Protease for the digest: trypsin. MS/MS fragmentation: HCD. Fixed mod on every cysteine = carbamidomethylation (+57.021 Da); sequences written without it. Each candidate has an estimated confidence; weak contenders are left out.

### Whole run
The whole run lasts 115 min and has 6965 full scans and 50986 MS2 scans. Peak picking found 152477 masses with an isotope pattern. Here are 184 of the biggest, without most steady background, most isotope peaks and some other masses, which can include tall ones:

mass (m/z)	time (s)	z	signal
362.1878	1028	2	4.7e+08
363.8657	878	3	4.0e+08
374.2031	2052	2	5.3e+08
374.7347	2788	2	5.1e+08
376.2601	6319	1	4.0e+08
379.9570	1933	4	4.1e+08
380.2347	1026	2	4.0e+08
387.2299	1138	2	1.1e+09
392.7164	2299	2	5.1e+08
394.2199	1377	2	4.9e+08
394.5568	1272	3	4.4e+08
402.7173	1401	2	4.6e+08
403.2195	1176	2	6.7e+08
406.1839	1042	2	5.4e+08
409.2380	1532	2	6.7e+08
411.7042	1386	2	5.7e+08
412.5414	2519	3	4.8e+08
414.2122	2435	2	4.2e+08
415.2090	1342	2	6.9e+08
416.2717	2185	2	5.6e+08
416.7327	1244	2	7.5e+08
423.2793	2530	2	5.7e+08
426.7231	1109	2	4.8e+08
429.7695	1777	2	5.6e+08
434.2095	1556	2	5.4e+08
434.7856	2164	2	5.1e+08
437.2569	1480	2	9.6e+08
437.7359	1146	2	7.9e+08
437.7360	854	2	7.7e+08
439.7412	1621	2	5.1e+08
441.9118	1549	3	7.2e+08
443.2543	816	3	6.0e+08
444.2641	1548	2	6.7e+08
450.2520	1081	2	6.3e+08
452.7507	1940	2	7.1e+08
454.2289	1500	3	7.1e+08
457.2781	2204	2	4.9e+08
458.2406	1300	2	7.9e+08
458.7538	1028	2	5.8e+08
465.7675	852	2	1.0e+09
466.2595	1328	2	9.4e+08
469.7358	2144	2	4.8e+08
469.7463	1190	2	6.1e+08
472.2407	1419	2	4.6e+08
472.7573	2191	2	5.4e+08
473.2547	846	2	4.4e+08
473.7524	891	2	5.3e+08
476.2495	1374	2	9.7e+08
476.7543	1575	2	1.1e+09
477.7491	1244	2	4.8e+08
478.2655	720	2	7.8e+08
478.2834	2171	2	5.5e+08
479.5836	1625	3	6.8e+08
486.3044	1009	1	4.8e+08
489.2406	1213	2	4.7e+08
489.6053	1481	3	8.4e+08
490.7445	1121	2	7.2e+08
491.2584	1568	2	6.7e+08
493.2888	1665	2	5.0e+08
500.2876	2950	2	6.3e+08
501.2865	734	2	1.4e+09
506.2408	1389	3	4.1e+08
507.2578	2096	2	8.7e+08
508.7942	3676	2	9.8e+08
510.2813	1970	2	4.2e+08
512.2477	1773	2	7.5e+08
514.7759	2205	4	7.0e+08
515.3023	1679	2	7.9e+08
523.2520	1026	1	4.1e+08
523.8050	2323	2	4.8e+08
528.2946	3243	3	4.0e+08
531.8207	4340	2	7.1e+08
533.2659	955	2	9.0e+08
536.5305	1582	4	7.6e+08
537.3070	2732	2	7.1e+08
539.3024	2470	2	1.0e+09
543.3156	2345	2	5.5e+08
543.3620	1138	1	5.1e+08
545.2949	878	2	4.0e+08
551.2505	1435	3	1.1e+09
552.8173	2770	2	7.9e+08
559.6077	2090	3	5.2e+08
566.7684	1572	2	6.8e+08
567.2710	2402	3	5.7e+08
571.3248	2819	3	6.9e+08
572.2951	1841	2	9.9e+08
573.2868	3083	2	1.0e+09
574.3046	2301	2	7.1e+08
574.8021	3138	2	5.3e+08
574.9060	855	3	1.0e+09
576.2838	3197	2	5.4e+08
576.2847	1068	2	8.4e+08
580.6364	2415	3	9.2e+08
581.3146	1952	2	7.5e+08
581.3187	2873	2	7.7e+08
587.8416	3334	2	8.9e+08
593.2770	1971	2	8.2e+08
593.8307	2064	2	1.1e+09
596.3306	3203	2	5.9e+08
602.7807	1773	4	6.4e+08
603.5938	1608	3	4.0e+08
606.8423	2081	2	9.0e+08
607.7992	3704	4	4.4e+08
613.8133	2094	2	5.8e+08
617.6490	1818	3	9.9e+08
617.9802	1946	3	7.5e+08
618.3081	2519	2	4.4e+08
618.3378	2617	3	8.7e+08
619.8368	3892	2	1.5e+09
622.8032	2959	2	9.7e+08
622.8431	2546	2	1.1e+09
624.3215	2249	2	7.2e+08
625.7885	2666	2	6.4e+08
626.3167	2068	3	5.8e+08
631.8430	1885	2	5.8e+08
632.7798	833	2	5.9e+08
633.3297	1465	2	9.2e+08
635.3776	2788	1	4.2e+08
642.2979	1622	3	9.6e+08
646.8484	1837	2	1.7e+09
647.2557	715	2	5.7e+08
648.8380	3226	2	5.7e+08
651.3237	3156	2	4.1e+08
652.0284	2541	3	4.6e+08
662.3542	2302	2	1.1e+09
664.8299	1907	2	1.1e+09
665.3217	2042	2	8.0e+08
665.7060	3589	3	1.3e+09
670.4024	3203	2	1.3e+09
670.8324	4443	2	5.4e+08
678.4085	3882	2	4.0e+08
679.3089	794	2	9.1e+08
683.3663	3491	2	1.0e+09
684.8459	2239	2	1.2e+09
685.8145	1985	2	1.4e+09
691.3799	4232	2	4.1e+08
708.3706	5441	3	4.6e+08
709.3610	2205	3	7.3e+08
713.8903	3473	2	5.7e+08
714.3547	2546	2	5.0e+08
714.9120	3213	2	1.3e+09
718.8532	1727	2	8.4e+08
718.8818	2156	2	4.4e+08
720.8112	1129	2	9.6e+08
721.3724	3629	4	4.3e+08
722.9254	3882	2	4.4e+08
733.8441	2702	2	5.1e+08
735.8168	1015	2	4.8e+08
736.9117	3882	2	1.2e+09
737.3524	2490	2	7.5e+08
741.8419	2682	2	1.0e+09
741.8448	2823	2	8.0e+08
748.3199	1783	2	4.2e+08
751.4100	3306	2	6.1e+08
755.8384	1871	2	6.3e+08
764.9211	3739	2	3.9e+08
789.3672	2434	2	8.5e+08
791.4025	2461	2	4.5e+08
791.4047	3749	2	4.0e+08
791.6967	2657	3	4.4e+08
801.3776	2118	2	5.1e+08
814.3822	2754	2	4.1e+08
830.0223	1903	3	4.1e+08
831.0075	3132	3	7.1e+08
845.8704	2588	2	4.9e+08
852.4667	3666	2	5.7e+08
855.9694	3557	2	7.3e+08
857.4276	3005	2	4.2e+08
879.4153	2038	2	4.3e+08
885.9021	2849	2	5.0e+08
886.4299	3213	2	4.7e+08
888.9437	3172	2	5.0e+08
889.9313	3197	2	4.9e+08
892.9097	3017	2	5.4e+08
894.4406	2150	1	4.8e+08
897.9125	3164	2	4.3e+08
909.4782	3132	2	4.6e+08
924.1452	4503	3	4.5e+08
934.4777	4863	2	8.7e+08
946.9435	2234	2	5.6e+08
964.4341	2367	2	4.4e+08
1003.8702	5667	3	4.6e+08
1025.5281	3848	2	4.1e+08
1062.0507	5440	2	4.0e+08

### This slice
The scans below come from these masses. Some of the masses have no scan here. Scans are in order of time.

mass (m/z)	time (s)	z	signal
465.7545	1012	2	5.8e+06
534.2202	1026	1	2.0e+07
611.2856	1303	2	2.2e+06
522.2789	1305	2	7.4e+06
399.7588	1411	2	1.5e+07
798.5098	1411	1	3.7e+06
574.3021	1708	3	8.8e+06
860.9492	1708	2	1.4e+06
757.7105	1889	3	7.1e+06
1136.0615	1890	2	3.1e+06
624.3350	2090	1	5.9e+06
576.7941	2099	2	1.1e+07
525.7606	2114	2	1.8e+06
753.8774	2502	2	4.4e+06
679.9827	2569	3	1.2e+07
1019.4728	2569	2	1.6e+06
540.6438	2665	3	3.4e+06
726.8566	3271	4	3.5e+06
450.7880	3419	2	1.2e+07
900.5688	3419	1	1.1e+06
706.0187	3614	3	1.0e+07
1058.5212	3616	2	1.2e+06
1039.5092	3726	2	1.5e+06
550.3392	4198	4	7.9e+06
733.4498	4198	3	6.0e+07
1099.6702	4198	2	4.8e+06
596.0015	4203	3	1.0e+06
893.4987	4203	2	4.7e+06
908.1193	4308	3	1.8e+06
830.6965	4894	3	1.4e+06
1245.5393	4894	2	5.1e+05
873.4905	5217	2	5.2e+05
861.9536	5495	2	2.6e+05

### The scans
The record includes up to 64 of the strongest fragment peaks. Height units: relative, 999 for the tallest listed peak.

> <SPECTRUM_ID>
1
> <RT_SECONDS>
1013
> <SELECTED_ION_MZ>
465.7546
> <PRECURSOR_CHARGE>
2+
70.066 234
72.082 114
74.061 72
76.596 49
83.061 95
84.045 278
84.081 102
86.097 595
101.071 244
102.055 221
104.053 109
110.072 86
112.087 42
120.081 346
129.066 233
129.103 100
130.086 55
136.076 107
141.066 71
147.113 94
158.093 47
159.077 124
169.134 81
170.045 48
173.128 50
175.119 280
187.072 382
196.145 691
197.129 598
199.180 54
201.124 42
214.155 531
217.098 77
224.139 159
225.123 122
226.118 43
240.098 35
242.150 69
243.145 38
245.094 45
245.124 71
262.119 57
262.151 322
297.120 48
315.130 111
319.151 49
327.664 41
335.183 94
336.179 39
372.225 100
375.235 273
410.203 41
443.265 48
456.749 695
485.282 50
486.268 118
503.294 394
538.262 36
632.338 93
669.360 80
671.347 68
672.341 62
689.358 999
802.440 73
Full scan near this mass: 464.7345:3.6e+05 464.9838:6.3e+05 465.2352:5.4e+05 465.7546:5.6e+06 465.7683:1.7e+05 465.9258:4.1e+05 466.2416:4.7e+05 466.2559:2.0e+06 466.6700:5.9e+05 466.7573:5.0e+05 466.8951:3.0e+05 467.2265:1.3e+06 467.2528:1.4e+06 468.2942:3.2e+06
Annotation: 175.119 (y1); 262.151 (y2); 375.235 (y3); 503.294 (y4); 632.338 (y5); 689.358 (y6); 802.440 (y7); 242.150 (b2); 669.360 (b6); 158.093 (y1-NH3); 245.124 (y2-NH3); 485.282 (y4-H2O); 486.268 (y4-NH3); 243.145 (y4-H2O++); 671.347 (y6-H2O); 336.179 (y6-H2O++); 224.139 (b2-H2O); 225.123 (b2-NH3); 410.203 (b4-H2O); 538.262 (b5-H2O); 101.071 (a1); 214.155 (a2); 456.749 (prec-H2O++); 159.077 (internal-GE-CO); 173.128 (internal-LS-CO); 187.072 (internal-GE); 201.124 (internal-LS); 297.120 (internal-GEQ-H2O); 315.130 (internal-GEQ); 84.045 (immonium E-H2O); 86.097 (immonium L/I); 102.055 (immonium E); 112.087 (immonium R-NH3)
Best candidate: QIGEQLSR
Est. probability: 99%
Next best: none close

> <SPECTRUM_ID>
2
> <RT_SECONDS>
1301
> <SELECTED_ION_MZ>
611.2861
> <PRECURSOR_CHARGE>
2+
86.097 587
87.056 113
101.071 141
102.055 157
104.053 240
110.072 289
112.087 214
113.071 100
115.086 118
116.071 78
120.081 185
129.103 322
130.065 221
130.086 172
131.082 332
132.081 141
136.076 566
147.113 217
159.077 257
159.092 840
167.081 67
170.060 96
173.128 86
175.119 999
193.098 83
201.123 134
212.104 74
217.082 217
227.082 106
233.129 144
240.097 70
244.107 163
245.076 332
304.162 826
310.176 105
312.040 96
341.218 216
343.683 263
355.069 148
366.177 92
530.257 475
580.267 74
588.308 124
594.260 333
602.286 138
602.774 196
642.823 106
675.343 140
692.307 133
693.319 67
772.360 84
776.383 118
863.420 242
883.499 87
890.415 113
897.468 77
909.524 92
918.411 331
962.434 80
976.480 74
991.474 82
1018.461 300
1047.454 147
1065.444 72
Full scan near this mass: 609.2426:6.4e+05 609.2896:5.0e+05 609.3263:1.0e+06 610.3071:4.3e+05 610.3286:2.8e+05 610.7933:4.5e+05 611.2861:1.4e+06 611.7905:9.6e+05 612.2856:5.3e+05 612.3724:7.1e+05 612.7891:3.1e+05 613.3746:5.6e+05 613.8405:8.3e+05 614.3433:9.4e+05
Annotation: 175.119 (y1); 304.162 (y2); 530.257 (y4); 343.683 (y5++); 244.107 (b2); 918.411 (b7); 1047.454 (b8); 1018.461 (y8-NH3); 890.415 (a7); 602.286 (prec-H2O++); 602.774 (prec-NH3++); 102.055 (immonium E); 112.087 (immonium R-NH3); 136.076 (immonium Y); 159.092 (immonium W)
Best candidate: WGYERPEER
Est. probability: 75%
Next best: other (prob. 25%)

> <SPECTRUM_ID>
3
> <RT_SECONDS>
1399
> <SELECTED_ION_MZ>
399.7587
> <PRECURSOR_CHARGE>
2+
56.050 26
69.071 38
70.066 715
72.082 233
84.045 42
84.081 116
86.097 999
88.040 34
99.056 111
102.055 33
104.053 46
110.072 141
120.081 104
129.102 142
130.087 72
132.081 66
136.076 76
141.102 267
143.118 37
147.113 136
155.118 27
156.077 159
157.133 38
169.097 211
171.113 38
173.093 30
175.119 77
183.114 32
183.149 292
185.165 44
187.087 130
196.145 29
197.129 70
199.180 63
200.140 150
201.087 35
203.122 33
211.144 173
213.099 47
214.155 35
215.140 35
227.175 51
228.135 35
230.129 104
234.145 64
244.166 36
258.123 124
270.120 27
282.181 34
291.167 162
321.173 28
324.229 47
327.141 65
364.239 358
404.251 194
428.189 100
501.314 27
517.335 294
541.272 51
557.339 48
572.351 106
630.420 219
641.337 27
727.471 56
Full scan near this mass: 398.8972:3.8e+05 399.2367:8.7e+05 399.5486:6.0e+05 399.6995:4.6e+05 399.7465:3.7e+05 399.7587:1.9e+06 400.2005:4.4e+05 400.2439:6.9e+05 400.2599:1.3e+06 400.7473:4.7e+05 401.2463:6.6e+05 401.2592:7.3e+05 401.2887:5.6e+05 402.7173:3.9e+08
Annotation: 147.113 (y1); 234.145 (y2); 291.167 (y3); 404.251 (y4); 517.335 (y5); 630.420 (y6); 727.471 (y7); 364.239 (y7++); 169.097 (b2); 282.181 (b3); 129.102 (y1-H2O); 130.087 (y1-NH3); 141.102 (a2); 143.118 (internal-LG-CO); 171.113 (internal-LG); 183.149 (internal-PI-CO); 199.180 (internal-II-CO); 211.144 (internal-PI); 227.175 (internal-II); 324.229 (internal-PII); 70.066 (immonium P); 84.081 (immonium K-NH3); 86.097 (immonium L/I)
Best candidate: APIILGSK
Est. probability: 99%
Next best: none close

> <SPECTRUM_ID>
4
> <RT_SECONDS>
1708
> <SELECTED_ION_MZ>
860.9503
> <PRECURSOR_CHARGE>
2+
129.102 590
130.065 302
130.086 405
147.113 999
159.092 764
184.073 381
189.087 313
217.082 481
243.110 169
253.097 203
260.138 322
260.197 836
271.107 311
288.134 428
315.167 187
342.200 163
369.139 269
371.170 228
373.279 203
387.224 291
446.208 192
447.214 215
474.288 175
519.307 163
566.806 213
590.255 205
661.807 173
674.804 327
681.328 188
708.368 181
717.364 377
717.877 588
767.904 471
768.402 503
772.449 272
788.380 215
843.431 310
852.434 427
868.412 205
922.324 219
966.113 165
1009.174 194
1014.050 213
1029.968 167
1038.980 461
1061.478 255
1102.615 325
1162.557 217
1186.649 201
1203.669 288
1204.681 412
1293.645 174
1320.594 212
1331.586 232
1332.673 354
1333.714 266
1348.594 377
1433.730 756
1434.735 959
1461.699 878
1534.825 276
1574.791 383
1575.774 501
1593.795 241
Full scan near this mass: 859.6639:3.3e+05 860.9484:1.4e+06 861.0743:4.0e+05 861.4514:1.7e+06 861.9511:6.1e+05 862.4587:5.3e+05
Annotation: 147.113 (y1); 260.197 (y2); 373.279 (y3); 772.449 (y8); 1102.615 (y11); 1203.669 (y12); 1534.825 (y15); 767.904 (y15++); 288.134 (b2); 1348.594 (b13); 674.804 (b13++); 1461.699 (b14); 1574.791 (b15); 129.102 (y1-H2O); 130.086 (y1-NH3); 1186.649 (y12-NH3); 708.368 (y14-H2O++); 371.170 (b3-H2O); 1331.586 (b13-NH3); 260.138 (a2); 852.434 (prec-NH3++); 189.087 (internal-TS); 159.092 (immonium W); 768.402 (y15++ iso1); 1204.681 (y12 iso1)
Best candidate: WTTETSSRPSSGALLK
Est. probability: 99%
Next best: none close

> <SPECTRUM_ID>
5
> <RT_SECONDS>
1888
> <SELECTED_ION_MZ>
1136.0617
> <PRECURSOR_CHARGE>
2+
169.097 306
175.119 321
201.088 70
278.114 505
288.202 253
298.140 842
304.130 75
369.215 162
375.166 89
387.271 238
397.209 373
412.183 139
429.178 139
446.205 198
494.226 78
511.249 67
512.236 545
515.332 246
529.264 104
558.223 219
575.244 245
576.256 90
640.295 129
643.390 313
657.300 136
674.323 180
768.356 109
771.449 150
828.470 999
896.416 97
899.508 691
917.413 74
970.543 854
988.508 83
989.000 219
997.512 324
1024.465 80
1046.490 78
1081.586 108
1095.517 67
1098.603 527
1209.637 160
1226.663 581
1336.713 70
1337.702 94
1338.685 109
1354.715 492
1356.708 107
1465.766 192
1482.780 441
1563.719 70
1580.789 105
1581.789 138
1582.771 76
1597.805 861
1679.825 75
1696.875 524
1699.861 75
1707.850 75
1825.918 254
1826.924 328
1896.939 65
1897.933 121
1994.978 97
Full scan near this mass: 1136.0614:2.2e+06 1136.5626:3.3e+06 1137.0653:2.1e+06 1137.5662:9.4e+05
Annotation: 175.119 (y1); 288.202 (y2); 387.271 (y3); 515.332 (y4); 643.390 (y5); 771.449 (y6); 828.470 (y7); 899.508 (y8); 970.543 (y9); 1098.603 (y10); 1226.663 (y11); 1354.715 (y12); 1482.780 (y13); 1597.805 (y14); 1696.875 (y15); 1825.918 (y16); 1896.939 (y17); 997.512 (y18++); 278.114 (b2); 375.166 (b3); 446.205 (b4); 575.244 (b5); 1081.586 (y10-NH3); 1209.637 (y11-NH3); 1337.702 (y12-NH3); 1465.766 (y13-NH3); 1580.789 (y14-NH3); 988.508 (y18-H2O++); 989.000 (y18-NH3++); 429.178 (b4-NH3); 558.223 (b5-NH3); 169.097 (internal-PA); 201.088 (internal-AE); 298.140 (internal-PAE); 397.209 (internal-PAEV); 412.183 (internal-NPAE); 512.236 (internal-PAEVD); 640.295 (internal-PAEVDQ); 1581.789 (y14-NH3 iso1); 1826.924 (y16 iso1); 1897.933 (y17 iso1)
Best candidate: YNPAEVDQQQQAAGQQQVIR
Est. probability: 99%
Next best: none close

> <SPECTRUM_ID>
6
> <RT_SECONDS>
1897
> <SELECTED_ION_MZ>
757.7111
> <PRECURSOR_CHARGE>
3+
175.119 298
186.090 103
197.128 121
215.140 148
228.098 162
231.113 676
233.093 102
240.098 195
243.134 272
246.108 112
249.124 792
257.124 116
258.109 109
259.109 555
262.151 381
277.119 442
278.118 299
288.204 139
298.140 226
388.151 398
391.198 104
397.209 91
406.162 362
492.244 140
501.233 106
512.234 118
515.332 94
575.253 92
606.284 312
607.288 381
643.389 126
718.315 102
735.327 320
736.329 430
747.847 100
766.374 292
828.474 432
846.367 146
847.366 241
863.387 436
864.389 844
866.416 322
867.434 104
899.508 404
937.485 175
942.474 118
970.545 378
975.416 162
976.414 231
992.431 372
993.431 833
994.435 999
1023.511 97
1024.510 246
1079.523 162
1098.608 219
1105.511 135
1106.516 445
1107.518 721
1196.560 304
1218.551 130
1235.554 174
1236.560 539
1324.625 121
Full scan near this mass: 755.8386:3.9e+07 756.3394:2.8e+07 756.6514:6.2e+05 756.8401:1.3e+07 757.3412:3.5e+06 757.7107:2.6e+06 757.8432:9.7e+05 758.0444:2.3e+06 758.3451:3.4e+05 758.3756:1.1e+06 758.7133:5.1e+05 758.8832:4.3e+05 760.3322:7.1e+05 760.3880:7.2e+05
Same neutral mass as scan 5, in a different charge state and at about the same time. Recurring here: that scan's y1, y2, y4, y5, y7, y8, y9 and y10.
Annotation: 175.119 (y1); 288.204 (y2); 515.332 (y4); 643.389 (y5); 828.474 (y7); 899.508 (y8); 970.545 (y9); 1098.608 (y10); 278.118 (b2); 575.253 (b5)
Best candidate: YNPAEVDQQQQAAGQQQVIR
Est. probability: 90%
Next best: none close

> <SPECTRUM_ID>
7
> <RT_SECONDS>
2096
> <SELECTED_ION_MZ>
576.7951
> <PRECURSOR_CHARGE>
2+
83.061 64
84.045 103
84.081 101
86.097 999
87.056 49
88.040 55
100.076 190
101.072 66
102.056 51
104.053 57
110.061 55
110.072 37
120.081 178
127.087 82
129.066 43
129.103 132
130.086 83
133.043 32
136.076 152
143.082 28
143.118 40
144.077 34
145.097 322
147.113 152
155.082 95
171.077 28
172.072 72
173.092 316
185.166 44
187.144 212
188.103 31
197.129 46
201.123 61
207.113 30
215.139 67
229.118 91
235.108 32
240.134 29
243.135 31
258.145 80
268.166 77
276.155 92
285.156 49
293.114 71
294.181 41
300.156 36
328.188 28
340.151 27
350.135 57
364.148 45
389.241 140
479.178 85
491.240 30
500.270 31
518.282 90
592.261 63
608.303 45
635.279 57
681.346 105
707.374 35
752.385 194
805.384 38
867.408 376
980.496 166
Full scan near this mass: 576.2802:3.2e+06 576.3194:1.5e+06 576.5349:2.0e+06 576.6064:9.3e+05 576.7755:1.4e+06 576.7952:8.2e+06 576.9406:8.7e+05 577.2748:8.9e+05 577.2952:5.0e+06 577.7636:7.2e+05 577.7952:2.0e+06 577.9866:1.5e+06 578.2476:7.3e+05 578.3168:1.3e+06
Annotation: 147.113 (y1); 276.155 (y2); 389.241 (y3); 518.282 (y4); 681.346 (y5); 752.385 (y6); 867.408 (y7); 980.496 (y8); 173.092 (b2); 129.103 (y1-H2O); 130.086 (y1-NH3); 258.145 (y2-H2O); 500.270 (y4-H2O); 155.082 (b2-H2O); 268.166 (b3-H2O); 145.097 (a2); 187.144 (internal-TL-CO); 197.129 (internal-TL-H2O); 201.123 (internal-LD-CO); 207.113 (internal-AY-CO); 215.139 (internal-TL); 229.118 (internal-LD); 235.108 (internal-AY); 243.135 (internal-EL); 293.114 (internal-YE); 300.156 (internal-LDA); 350.135 (internal-DAY); 364.148 (internal-AYE); 479.178 (internal-DAYE); 84.045 (immonium E-H2O); 84.081 (immonium K-NH3); 86.097 (immonium L/I); 88.040 (immonium D); 102.056 (immonium E); 136.076 (immonium Y)
Best candidate: ATLDAYELEK
Est. probability: 99%
Next best: none close

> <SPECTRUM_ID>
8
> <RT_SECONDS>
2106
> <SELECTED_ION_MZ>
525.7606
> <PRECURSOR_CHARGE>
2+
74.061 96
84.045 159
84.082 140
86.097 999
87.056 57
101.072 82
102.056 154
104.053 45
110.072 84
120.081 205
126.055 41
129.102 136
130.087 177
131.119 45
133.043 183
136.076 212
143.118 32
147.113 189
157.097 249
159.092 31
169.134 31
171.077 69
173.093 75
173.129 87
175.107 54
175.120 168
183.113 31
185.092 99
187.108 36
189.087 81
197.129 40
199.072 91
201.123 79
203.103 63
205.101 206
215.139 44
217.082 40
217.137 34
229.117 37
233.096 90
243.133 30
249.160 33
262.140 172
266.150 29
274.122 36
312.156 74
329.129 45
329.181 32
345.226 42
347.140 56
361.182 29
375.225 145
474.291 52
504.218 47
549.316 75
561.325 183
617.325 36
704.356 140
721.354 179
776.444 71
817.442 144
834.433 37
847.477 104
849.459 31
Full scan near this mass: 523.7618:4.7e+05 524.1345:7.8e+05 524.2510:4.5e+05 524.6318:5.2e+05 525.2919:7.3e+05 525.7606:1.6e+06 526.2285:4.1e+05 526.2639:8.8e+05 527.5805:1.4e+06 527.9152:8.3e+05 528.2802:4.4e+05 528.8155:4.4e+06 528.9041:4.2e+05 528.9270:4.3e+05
Annotation: 147.113 (y1); 262.140 (y2); 375.225 (y3); 474.291 (y4); 561.325 (y5); 721.354 (y6); 361.182 (y6++); 834.433 (y7); 217.082 (b2); 129.102 (y1-H2O); 130.087 (y1-NH3); 199.072 (b2-H2O); 312.156 (b3-H2O); 102.056 (a1); 189.087 (a2); 329.129 (internal-CSV-H2O); 347.140 (internal-CSV); 84.045 (immonium E-H2O); 84.082 (immonium K-NH3); 86.097 (immonium L/I); 133.043 (immonium C(cam))
Best candidate: ESLCSVLDK
Est. probability: 99%
Next best: none close

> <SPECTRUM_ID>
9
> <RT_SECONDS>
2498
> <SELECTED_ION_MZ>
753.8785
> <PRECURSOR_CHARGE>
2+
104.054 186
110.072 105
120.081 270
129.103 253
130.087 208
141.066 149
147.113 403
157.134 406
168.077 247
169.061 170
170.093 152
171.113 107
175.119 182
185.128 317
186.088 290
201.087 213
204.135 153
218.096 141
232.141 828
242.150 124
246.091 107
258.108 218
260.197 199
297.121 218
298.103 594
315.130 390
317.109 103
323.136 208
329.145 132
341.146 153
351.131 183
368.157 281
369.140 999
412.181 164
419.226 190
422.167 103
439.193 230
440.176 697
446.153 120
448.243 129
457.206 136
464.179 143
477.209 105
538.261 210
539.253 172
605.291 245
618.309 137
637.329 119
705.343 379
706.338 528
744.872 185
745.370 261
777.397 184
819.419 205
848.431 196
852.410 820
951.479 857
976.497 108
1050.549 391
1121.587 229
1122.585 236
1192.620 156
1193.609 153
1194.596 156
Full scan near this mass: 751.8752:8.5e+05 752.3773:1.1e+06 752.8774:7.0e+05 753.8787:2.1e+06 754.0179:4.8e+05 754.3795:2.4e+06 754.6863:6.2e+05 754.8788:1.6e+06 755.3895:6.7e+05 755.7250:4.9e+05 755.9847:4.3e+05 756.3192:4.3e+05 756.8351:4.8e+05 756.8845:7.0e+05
Annotation: 147.113 (y1); 260.197 (y2); 618.309 (y5); 705.343 (y6); 852.410 (y7); 951.479 (y8); 1050.549 (y9); 1121.587 (y10); 1192.620 (y11); 186.088 (b2); 315.130 (b3); 457.206 (b5); 129.103 (y1-H2O); 130.087 (y1-NH3); 168.077 (b2-H2O); 169.061 (b2-NH3); 297.121 (b3-H2O); 298.103 (b3-NH3); 368.157 (b4-H2O); 369.140 (b4-NH3); 439.193 (b5-H2O); 440.176 (b5-NH3); 538.261 (b6-H2O); 637.329 (b7-H2O); 744.872 (prec-H2O++); 745.370 (prec-NH3++); 171.113 (internal-AV); 201.087 (internal-EA); 242.150 (internal-AAV); 258.108 (internal-GEA); 317.109 (internal-SND); 329.145 (internal-GEAA); 446.153 (internal-SNDE); 464.179 (internal-FSND); 120.081 (immonium F); 1122.585 (y10 iso1)
Best candidate: QGEAAVVFSNDELK
Est. probability: 99%
Next best: none close

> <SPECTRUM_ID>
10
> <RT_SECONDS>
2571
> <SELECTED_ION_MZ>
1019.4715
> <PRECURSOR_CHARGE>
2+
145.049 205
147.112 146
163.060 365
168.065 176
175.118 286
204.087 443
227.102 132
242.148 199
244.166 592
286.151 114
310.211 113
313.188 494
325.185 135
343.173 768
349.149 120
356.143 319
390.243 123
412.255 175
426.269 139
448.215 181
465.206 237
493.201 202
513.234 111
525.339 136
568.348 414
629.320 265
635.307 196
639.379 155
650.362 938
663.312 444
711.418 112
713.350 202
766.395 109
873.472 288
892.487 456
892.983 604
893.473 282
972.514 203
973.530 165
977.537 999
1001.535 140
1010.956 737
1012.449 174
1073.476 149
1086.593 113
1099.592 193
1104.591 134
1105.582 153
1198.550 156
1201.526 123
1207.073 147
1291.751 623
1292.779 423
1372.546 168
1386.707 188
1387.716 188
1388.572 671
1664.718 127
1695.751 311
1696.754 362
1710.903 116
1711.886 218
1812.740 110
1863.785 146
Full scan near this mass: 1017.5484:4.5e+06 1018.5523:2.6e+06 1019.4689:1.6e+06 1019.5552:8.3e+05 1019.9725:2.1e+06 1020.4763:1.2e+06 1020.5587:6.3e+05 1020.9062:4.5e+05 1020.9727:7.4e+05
Annotation: 175.118 (y1); 650.362 (y5); 1695.751 (y14); 343.173 (b3); 713.350 (b6); 1073.476 (b9); 1388.572 (b12); 1664.718 (b14); 1863.785 (b16); 286.151 (y2-NH3); 766.395 (b7-H2O); 1010.956 (prec-NH3++); 313.188 (internal-LAQ); 1696.754 (y14 iso1)
Best candidate: RADQIEACEAEDYLAQR
Est. probability: 90%
Next best: none close

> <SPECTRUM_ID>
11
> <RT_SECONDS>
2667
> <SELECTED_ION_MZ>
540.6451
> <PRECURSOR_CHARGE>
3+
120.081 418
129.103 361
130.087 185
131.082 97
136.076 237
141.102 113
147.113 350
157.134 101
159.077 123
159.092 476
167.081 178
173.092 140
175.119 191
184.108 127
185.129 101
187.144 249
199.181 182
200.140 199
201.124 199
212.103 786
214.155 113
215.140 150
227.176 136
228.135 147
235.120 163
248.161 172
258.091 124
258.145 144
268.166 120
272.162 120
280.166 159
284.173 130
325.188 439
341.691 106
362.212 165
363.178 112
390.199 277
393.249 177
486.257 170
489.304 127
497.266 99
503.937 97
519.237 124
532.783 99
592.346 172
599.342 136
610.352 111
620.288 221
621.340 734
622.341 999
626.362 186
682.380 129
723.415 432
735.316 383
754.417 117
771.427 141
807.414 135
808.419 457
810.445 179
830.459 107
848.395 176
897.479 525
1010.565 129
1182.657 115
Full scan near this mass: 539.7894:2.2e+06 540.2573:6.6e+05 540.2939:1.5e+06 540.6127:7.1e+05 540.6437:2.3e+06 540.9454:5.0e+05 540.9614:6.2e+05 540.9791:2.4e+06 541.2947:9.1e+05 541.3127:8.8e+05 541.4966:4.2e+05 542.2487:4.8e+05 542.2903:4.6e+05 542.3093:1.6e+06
Annotation: 147.113 (y1); 248.161 (y2); 489.304 (y4); 626.362 (y5); 723.415 (y6); 362.212 (y6++); 810.445 (y7); 897.479 (y8); 1010.565 (y9); 1182.657 (y11); 212.103 (b2); 325.188 (b3); 610.352 (b6); 129.103 (y1-H2O); 130.087 (y1-NH3); 592.346 (b6-H2O); 621.340 (b12-H2O++); 184.108 (a2); 363.178 (internal-PHQ)
Best candidate: PNLLATISSPHQITK
Est. probability: 90%
Next best: none close

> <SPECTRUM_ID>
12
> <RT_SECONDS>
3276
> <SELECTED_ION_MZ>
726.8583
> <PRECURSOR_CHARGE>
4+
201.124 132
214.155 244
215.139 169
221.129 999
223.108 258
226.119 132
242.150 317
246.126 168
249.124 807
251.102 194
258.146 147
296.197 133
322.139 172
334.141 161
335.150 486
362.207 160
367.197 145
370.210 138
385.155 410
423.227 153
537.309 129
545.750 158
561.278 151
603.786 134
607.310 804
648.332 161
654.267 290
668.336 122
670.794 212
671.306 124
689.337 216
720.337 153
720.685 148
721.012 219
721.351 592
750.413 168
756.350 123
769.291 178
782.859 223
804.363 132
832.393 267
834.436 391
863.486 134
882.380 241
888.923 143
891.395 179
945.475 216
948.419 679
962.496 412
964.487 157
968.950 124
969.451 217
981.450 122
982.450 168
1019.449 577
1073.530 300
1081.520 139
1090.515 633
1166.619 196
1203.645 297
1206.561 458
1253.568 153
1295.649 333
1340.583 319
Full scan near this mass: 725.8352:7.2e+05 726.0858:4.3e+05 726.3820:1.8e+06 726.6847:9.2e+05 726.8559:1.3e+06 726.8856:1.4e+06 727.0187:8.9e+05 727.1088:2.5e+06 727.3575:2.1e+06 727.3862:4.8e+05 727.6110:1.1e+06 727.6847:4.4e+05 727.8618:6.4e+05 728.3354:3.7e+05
Annotation: 367.197 (y3); 561.278 (y5); 689.337 (y6); 804.363 (y7); 891.395 (y8); 948.419 (y9); 1019.449 (y10); 545.750 (y11++); 1253.568 (y12); 1340.583 (y13); 670.794 (y13++); 720.337 (y14++); 215.139 (b2); 750.413 (b7); 863.486 (b8); 1166.619 (b11); 1295.649 (b12); 648.332 (b12++); 968.950 (y19-H2O++); 296.197 (b3-H2O); 258.146 (internal-AVS); 322.139 (internal-SYA); 969.451 (y19-H2O++ iso1)
Best candidate: LTVLGHELSSEEVAVSYAAGSDQGHGYK
Est. probability: 99%
Next best: none close
Further peaks fit a co-eluting peptide: QLCIVDDKPQVLDGFDCR, charge 3, m/z 726.69; its peaks: 242.150 (b2); 335.150 (y2); 654.267 (y5); 769.291 (y6); 882.380 (y7); 981.450 (y8); 1206.561 (y10)

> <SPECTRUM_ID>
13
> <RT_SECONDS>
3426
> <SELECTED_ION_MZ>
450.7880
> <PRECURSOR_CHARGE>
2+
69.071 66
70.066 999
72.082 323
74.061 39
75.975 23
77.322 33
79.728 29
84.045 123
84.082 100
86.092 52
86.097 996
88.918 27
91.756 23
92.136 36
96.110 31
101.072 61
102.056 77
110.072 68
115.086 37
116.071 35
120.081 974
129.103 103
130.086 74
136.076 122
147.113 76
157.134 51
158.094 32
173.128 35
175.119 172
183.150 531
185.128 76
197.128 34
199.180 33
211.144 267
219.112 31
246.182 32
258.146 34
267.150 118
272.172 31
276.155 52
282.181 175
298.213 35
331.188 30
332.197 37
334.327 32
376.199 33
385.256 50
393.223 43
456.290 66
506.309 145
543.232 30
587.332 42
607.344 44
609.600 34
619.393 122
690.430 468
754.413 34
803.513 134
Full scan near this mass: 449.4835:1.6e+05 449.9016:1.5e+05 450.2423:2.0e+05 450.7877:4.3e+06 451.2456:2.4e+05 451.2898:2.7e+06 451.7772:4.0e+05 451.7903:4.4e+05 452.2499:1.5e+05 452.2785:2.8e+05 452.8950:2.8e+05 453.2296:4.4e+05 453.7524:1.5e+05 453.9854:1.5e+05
Annotation: 175.119 (y1); 393.223 (y3); 506.309 (y4); 619.393 (y5); 690.430 (y6); 803.513 (y7); 211.144 (b2); 282.181 (b3); 158.094 (y1-NH3); 376.199 (y3-NH3); 183.150 (a2); 157.134 (internal-LA-CO); 185.128 (internal-LA); 219.112 (internal-AF); 298.213 (internal-LAI); 332.197 (internal-IAF); 70.066 (immonium P); 86.097 (immonium L/I); 120.081 (immonium F)
Best candidate: PLAIIAFR
Est. probability: 99%
Next best: none close

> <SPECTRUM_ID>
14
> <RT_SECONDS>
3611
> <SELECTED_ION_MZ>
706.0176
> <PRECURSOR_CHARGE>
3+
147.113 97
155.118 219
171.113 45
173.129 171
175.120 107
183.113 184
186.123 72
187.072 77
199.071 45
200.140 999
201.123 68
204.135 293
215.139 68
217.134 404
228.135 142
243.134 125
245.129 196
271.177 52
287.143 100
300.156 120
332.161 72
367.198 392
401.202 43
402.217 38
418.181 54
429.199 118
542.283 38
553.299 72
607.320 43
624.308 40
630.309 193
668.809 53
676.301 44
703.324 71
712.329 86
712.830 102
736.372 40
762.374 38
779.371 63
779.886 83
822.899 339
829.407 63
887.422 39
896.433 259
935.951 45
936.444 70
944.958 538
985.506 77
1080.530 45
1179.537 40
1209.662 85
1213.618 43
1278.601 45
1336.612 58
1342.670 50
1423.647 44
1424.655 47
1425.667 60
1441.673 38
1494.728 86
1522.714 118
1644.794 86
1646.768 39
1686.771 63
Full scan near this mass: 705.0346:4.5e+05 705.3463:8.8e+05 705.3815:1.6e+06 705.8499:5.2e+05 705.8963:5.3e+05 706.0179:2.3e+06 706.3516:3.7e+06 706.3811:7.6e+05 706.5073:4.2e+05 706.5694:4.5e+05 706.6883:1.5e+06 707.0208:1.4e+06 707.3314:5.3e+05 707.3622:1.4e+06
Annotation: 147.113 (y1); 204.135 (y2); 367.198 (y3); 553.299 (y5); 829.407 (y7); 985.506 (y8); 1213.618 (y10); 607.320 (y10++); 1342.670 (y11); 1644.794 (y14); 822.899 (y14++); 896.433 (y15++); 944.958 (y16++); 630.309 (y16+++); 228.135 (b2); 186.123 (y2-H2O); 887.422 (y15-H2O++); 935.951 (y16-H2O++); 936.444 (y16-NH3++); 200.140 (a2); 215.139 (internal-EI-CO); 217.134 (internal-PF-CO); 243.134 (internal-EI); 245.129 (internal-PF); 332.161 (internal-PFS)
Best candidate: NIPFSSQEIDRFESVYGK
Est. probability: 99%
Next best: none close

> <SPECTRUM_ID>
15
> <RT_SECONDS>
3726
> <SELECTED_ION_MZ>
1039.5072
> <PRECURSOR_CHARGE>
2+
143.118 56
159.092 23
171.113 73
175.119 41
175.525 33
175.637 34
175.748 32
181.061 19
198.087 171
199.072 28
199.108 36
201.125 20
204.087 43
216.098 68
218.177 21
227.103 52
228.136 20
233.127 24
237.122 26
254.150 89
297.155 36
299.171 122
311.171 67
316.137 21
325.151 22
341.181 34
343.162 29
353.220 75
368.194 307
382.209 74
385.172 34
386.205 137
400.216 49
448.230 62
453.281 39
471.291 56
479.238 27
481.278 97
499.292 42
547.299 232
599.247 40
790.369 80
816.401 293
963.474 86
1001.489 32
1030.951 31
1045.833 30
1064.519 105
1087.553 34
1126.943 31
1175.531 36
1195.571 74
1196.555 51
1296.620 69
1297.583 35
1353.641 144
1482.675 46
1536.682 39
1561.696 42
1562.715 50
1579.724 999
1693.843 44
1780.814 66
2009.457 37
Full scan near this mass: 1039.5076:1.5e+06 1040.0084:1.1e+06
Annotation: 175.119 (y1); 448.230 (y3); 547.299 (y4); 816.401 (y7); 963.474 (y8); 1064.519 (y9); 1195.571 (y10); 1296.620 (y11); 1353.641 (y12); 1482.675 (y13); 1579.724 (y14); 790.369 (y14++); 171.113 (b2); 299.171 (b3); 386.205 (b4); 499.292 (b5); 1561.696 (y14-H2O); 1562.715 (y14-NH3); 368.194 (b4-H2O); 481.278 (b5-H2O); 143.118 (a2); 471.291 (a5); 198.087 (internal-QS-H2O); 199.108 (internal-PE-CO); 201.125 (internal-SL); 216.098 (internal-QS); 227.103 (internal-PE); 228.136 (internal-VQ); 385.172 (internal-PEGT); 159.092 (immonium W)
Best candidate: AVQSLPEGTMTFPGDVSWR
Est. probability: 99%
Next best: none close

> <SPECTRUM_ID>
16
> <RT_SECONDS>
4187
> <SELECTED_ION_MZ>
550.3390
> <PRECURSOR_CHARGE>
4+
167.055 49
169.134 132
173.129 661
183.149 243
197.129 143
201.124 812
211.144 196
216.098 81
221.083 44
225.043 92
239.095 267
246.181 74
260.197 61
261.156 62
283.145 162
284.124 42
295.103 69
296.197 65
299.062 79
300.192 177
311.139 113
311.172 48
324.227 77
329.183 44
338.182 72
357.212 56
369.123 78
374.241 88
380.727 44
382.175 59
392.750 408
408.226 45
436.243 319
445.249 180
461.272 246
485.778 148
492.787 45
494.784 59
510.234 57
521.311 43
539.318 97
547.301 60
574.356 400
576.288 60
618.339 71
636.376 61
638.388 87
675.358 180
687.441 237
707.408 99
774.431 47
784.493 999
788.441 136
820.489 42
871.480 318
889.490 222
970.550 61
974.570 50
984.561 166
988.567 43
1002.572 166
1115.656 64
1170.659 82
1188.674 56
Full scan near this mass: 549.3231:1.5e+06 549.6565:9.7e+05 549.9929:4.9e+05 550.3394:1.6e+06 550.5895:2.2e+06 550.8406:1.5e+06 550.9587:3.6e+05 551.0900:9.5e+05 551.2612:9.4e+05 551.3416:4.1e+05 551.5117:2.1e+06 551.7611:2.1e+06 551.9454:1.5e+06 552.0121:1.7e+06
Annotation: 246.181 (y2); 374.241 (y3); 461.272 (y4); 574.356 (y5); 687.441 (y6); 784.493 (y7); 392.750 (y7++); 201.124 (b2); 300.192 (b3); 1188.674 (b13); 357.212 (y3-NH3); 1170.659 (b13-H2O); 173.129 (a2); 169.134 (internal-VP-CO); 183.149 (internal-IP-CO); 197.129 (internal-VP); 211.144 (internal-IP); 216.098 (internal-SQ); 296.197 (internal-VVP); 311.172 (internal-LSQ-H2O); 324.227 (internal-IIP); 329.183 (internal-LSQ); 539.318 (internal-PLLSQ); 547.301 (internal-PVVGGH); 638.388 (internal-PLLSQV)
Best candidate: TVVPVVGGHAGITIIPLLSQVK
Est. probability: 90%
Next best: none close

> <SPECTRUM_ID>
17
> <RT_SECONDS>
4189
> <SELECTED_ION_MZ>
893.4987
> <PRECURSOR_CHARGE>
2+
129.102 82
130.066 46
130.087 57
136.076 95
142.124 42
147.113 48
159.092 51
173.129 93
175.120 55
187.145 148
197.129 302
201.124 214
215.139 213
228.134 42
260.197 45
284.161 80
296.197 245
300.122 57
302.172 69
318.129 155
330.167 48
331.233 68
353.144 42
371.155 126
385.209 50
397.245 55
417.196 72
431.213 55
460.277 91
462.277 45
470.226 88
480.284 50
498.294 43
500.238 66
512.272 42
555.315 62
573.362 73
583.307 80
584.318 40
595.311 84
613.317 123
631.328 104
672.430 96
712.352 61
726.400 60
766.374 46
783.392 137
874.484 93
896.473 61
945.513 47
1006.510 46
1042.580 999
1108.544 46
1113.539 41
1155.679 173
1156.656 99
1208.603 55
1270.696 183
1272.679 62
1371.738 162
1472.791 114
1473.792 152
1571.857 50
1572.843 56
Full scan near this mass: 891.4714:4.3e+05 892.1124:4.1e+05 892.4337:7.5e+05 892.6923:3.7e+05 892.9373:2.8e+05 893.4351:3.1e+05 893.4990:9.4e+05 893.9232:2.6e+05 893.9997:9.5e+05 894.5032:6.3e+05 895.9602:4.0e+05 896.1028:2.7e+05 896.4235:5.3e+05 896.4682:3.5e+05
Annotation: 147.113 (y1); 260.197 (y2); 331.233 (y3); 460.277 (y4); 573.362 (y5); 672.430 (y6); 874.484 (y8); 1042.580 (y10); 1270.696 (y12); 1371.738 (y13); 1472.791 (y14); 1571.857 (y15); 215.139 (b2); 631.328 (b6); 129.102 (y1-H2O); 130.087 (y1-NH3); 197.129 (b2-H2O); 296.197 (b3-H2O); 397.245 (b4-H2O); 498.294 (b5-H2O); 613.317 (b6-H2O); 726.400 (b7-H2O); 187.145 (a2); 173.129 (internal-TV-CO); 201.124 (internal-TV); 284.161 (internal-TVT-H2O); 302.172 (internal-TVT); 318.129 (internal-TTD); 330.167 (internal-TDL); 371.155 (internal-PASD); 417.196 (internal-VTTD); 431.213 (internal-TTDL); 470.226 (internal-PASDV); 583.307 (internal-PASDVL); 1473.792 (y14 iso1)
Best candidate: ITVTTDLPASDVLEALK
Est. probability: 99%
Next best: none close

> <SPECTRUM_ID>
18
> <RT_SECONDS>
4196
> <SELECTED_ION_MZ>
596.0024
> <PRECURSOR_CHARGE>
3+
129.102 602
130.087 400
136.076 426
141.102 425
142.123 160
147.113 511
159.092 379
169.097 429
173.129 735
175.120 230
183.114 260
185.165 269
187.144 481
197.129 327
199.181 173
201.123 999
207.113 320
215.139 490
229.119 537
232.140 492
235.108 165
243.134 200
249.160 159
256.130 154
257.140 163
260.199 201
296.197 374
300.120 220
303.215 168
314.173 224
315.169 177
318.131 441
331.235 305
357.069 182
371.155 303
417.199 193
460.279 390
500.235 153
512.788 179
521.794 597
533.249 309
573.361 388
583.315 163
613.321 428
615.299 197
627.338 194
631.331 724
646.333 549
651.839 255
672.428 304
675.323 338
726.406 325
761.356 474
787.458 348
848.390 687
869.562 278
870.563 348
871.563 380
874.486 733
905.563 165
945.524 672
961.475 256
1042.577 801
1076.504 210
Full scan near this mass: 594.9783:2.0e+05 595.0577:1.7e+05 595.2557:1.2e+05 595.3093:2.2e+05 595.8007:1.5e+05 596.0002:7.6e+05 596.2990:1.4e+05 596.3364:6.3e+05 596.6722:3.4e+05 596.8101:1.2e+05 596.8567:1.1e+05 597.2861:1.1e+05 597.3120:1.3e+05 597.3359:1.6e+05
Same neutral mass as scan 17, in a different charge state and at about the same time. The peaks in common include scan 17's y1, y2, y3, y4, y5, y6, y8 and y10.
Annotation: 147.113 (y1); 260.199 (y2); 331.235 (y3); 460.279 (y4); 573.361 (y5); 672.428 (y6); 787.458 (y7); 874.486 (y8); 945.524 (y9); 1042.577 (y10); 521.794 (y10++); 215.139 (b2); 631.331 (b6); 129.102 (y1-H2O); 130.087 (y1-NH3); 512.788 (y10-H2O++); 627.338 (y12-NH3++); 197.129 (b2-H2O); 296.197 (b3-H2O); 613.321 (b6-H2O); 726.406 (b7-H2O); 187.144 (a2); 256.130 (internal-PAS); 300.120 (internal-TTD-H2O); 314.173 (internal-LEA); 318.131 (internal-TTD); 371.155 (internal-PASD); 417.199 (internal-VTTD)
Best candidate: ITVTTDLPASDVLEALK
Est. probability: 99%
Next best: none close
Further peaks fit a co-eluting peptide: LDLSDLWDGR, charge 2, m/z 595.30; its peaks: 175.120 (y1); 229.119 (b2); 232.140 (y2); 533.249 (y4); 646.333 (y5); 761.356 (y6); 848.390 (y7); 961.475 (y8); 1076.504 (y9)

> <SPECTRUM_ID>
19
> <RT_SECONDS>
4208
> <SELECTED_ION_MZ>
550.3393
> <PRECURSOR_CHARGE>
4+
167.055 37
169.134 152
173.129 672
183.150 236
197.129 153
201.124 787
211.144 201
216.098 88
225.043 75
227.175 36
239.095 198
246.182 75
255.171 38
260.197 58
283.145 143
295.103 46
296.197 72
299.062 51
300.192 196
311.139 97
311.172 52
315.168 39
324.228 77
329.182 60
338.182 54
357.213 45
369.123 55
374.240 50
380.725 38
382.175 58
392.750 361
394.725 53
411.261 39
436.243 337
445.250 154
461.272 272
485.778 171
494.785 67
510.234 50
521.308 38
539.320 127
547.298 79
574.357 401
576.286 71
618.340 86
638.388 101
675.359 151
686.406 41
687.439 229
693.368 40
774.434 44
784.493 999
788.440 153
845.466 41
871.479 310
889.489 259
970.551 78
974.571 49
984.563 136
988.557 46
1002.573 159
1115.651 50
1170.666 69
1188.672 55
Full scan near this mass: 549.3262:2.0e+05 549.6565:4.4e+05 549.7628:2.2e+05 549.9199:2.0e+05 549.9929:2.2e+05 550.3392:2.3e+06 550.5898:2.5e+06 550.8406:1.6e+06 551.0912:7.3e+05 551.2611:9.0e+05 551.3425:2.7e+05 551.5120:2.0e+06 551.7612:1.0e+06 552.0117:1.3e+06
Same precursor as scan 16 and at about the same time. The peaks in common include scan 16's b13, y2, y3, y4, y5, y6, y7 and y7++.
Annotation: 246.182 (y2); 374.240 (y3); 461.272 (y4); 574.357 (y5); 687.439 (y6); 784.493 (y7); 392.750 (y7++); 201.124 (b2); 300.192 (b3); 1188.672 (b13); 357.213 (y3-NH3); 1170.666 (b13-H2O); 173.129 (a2); 169.134 (internal-VP-CO); 183.150 (internal-IP-CO); 197.129 (internal-VP); 211.144 (internal-IP); 216.098 (internal-SQ); 227.175 (internal-II); 296.197 (internal-VVP); 311.172 (internal-LSQ-H2O); 315.168 (internal-SQV); 324.228 (internal-IIP); 329.182 (internal-LSQ); 411.261 (internal-PLLS); 539.320 (internal-PLLSQ); 547.298 (internal-PVVGGH); 638.388 (internal-PLLSQV)
Best candidate: TVVPVVGGHAGITIIPLLSQVK
Est. probability: 90%
Next best: none close

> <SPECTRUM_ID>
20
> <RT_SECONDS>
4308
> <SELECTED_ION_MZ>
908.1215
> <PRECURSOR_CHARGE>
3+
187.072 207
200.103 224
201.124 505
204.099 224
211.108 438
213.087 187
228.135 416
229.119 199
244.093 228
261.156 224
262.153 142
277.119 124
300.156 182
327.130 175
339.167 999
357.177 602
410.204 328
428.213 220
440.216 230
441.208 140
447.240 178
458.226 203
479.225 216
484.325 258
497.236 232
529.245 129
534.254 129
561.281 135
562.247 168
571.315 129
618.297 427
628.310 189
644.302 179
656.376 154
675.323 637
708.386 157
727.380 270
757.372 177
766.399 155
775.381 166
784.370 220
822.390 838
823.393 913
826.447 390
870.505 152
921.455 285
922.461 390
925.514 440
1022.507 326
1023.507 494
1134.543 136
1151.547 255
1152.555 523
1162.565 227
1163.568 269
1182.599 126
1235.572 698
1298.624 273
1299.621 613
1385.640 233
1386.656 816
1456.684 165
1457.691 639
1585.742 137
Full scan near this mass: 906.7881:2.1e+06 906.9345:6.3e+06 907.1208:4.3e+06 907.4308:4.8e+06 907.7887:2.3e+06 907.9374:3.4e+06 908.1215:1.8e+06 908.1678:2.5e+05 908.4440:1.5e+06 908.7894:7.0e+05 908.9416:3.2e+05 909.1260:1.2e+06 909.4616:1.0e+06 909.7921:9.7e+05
Annotation: 766.399 (y6); 1235.572 (y10); 618.297 (y10++); 628.310 (b6); 727.380 (b7); 826.447 (b8); 925.514 (b9); 447.240 (b5-H2O)
Best candidate: VPPGNYVVVPSTFEPNEEAEFMLR selected as M+1
Est. probability: 85%
Next best: other (prob. 15%)

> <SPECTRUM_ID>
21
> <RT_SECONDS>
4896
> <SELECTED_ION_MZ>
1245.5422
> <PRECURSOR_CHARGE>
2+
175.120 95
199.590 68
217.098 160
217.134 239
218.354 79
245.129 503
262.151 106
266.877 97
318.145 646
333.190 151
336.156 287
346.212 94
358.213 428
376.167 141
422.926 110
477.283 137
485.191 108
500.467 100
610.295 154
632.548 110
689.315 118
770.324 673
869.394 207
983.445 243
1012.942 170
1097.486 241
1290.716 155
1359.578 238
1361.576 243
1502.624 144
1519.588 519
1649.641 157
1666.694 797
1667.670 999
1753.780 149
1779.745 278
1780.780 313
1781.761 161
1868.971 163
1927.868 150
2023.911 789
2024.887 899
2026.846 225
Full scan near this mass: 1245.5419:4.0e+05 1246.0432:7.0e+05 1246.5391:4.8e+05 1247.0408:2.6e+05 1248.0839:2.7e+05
Annotation: 175.120 (y1); 262.151 (y2); 333.190 (y3); 610.295 (y5); 770.324 (y6); 869.394 (y7); 983.445 (y8); 1097.486 (y9); 1359.578 (y11); 1519.588 (y12); 1666.694 (y13); 1779.745 (y14); 2023.911 (y16); 336.156 (b3); 245.129 (y2-NH3); 1649.641 (y13-NH3); 217.098 (b2-H2O); 318.145 (b3-H2O); 358.213 (internal-PFL); 376.167 (internal-MPF)
Best candidate: FSTMPFLFCDFNNVCNYASR
Est. probability: 99%
Next best: none close

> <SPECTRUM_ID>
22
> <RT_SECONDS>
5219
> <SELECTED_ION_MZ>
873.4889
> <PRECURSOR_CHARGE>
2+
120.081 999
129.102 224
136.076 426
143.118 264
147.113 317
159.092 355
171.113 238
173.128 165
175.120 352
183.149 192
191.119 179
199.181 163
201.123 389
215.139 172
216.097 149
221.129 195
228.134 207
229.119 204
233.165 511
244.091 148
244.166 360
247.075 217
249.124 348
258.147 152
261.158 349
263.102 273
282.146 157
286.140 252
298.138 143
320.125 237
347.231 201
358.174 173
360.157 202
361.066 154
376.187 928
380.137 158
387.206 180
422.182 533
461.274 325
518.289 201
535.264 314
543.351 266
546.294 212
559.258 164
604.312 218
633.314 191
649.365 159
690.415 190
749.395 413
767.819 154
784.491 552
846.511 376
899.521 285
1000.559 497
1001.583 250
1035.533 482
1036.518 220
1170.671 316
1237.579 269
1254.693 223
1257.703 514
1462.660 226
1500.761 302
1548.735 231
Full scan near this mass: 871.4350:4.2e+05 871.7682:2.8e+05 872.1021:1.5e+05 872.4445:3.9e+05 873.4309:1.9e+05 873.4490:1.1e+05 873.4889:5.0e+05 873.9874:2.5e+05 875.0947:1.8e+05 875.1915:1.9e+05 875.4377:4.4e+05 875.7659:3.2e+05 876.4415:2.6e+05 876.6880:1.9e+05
Annotation: 147.113 (y1); 347.231 (y3); 461.274 (y4); 784.491 (y7); 899.521 (y8); 1000.559 (y9); 1170.671 (y11); 1257.703 (y12); 261.158 (b2); 376.187 (b3); 633.314 (b6); 129.102 (y1-H2O); 358.174 (b3-H2O); 233.165 (a2); 258.147 (internal-ISG); 120.081 (immonium F)
Best candidate: LFDISGITDPILNSIK
Est. probability: 99%
Next best: none close

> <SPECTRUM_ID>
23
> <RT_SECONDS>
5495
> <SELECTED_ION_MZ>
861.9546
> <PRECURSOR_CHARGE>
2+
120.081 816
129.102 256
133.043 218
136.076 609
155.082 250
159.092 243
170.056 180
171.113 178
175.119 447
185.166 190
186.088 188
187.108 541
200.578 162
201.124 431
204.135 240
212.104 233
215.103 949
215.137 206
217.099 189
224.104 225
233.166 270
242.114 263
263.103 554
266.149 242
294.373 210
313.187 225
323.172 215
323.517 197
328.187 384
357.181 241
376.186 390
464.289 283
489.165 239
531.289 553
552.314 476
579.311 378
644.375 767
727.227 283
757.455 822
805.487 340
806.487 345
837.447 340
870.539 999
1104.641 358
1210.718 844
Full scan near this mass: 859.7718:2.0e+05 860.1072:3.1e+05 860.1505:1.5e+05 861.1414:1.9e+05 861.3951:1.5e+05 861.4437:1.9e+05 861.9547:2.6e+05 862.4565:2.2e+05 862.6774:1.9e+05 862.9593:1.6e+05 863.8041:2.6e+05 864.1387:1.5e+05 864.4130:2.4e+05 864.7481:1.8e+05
Annotation: 204.135 (y2); 464.289 (y4); 579.311 (y5); 805.487 (y7); 1104.641 (y10); 263.103 (b2); 376.186 (b3); 129.102 (y1-H2O); 187.108 (y2-NH3); 120.081 (immonium F); 806.487 (y7 iso1)
Best candidate: FDLENAEVLIDFIGK
Est. probability: 95%
Next best: none close

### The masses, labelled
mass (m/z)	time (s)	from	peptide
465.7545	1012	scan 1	QIGEQLSR
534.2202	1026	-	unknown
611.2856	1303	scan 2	WGYERPEER (uncertain)
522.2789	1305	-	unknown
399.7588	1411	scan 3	APIILGSK
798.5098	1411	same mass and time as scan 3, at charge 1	APIILGSK
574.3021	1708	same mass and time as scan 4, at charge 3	WTTETSSRPSSGALLK
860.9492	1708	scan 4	WTTETSSRPSSGALLK
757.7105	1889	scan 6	YNPAEVDQQQQAAGQQQVIR
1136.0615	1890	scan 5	YNPAEVDQQQQAAGQQQVIR
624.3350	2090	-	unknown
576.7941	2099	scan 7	ATLDAYELEK
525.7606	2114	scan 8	ESLCSVLDK
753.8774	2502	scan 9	QGEAAVVFSNDELK
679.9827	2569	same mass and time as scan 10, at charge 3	RADQIEACEAEDYLAQR
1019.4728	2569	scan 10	RADQIEACEAEDYLAQR
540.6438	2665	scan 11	PNLLATISSPHQITK
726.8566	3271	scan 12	LTVLGHELSSEEVAVSYAAGSDQGHGYK
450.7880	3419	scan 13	PLAIIAFR
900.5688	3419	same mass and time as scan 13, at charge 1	PLAIIAFR
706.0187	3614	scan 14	NIPFSSQEIDRFESVYGK
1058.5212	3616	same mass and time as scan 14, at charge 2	NIPFSSQEIDRFESVYGK
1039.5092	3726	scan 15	AVQSLPEGTMTFPGDVSWR
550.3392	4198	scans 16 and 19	TVVPVVGGHAGITIIPLLSQVK
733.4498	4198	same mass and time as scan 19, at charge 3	TVVPVVGGHAGITIIPLLSQVK
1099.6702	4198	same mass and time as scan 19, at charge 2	TVVPVVGGHAGITIIPLLSQVK
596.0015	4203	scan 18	ITVTTDLPASDVLEALK
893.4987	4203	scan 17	ITVTTDLPASDVLEALK
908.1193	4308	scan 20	VPPGNYVVVPSTFEPNEEAEFMLR selected as M+1
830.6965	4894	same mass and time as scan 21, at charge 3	FSTMPFLFCDFNNVCNYASR
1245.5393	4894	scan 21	FSTMPFLFCDFNNVCNYASR
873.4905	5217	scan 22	LFDISGITDPILNSIK
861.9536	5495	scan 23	FDLENAEVLIDFIGK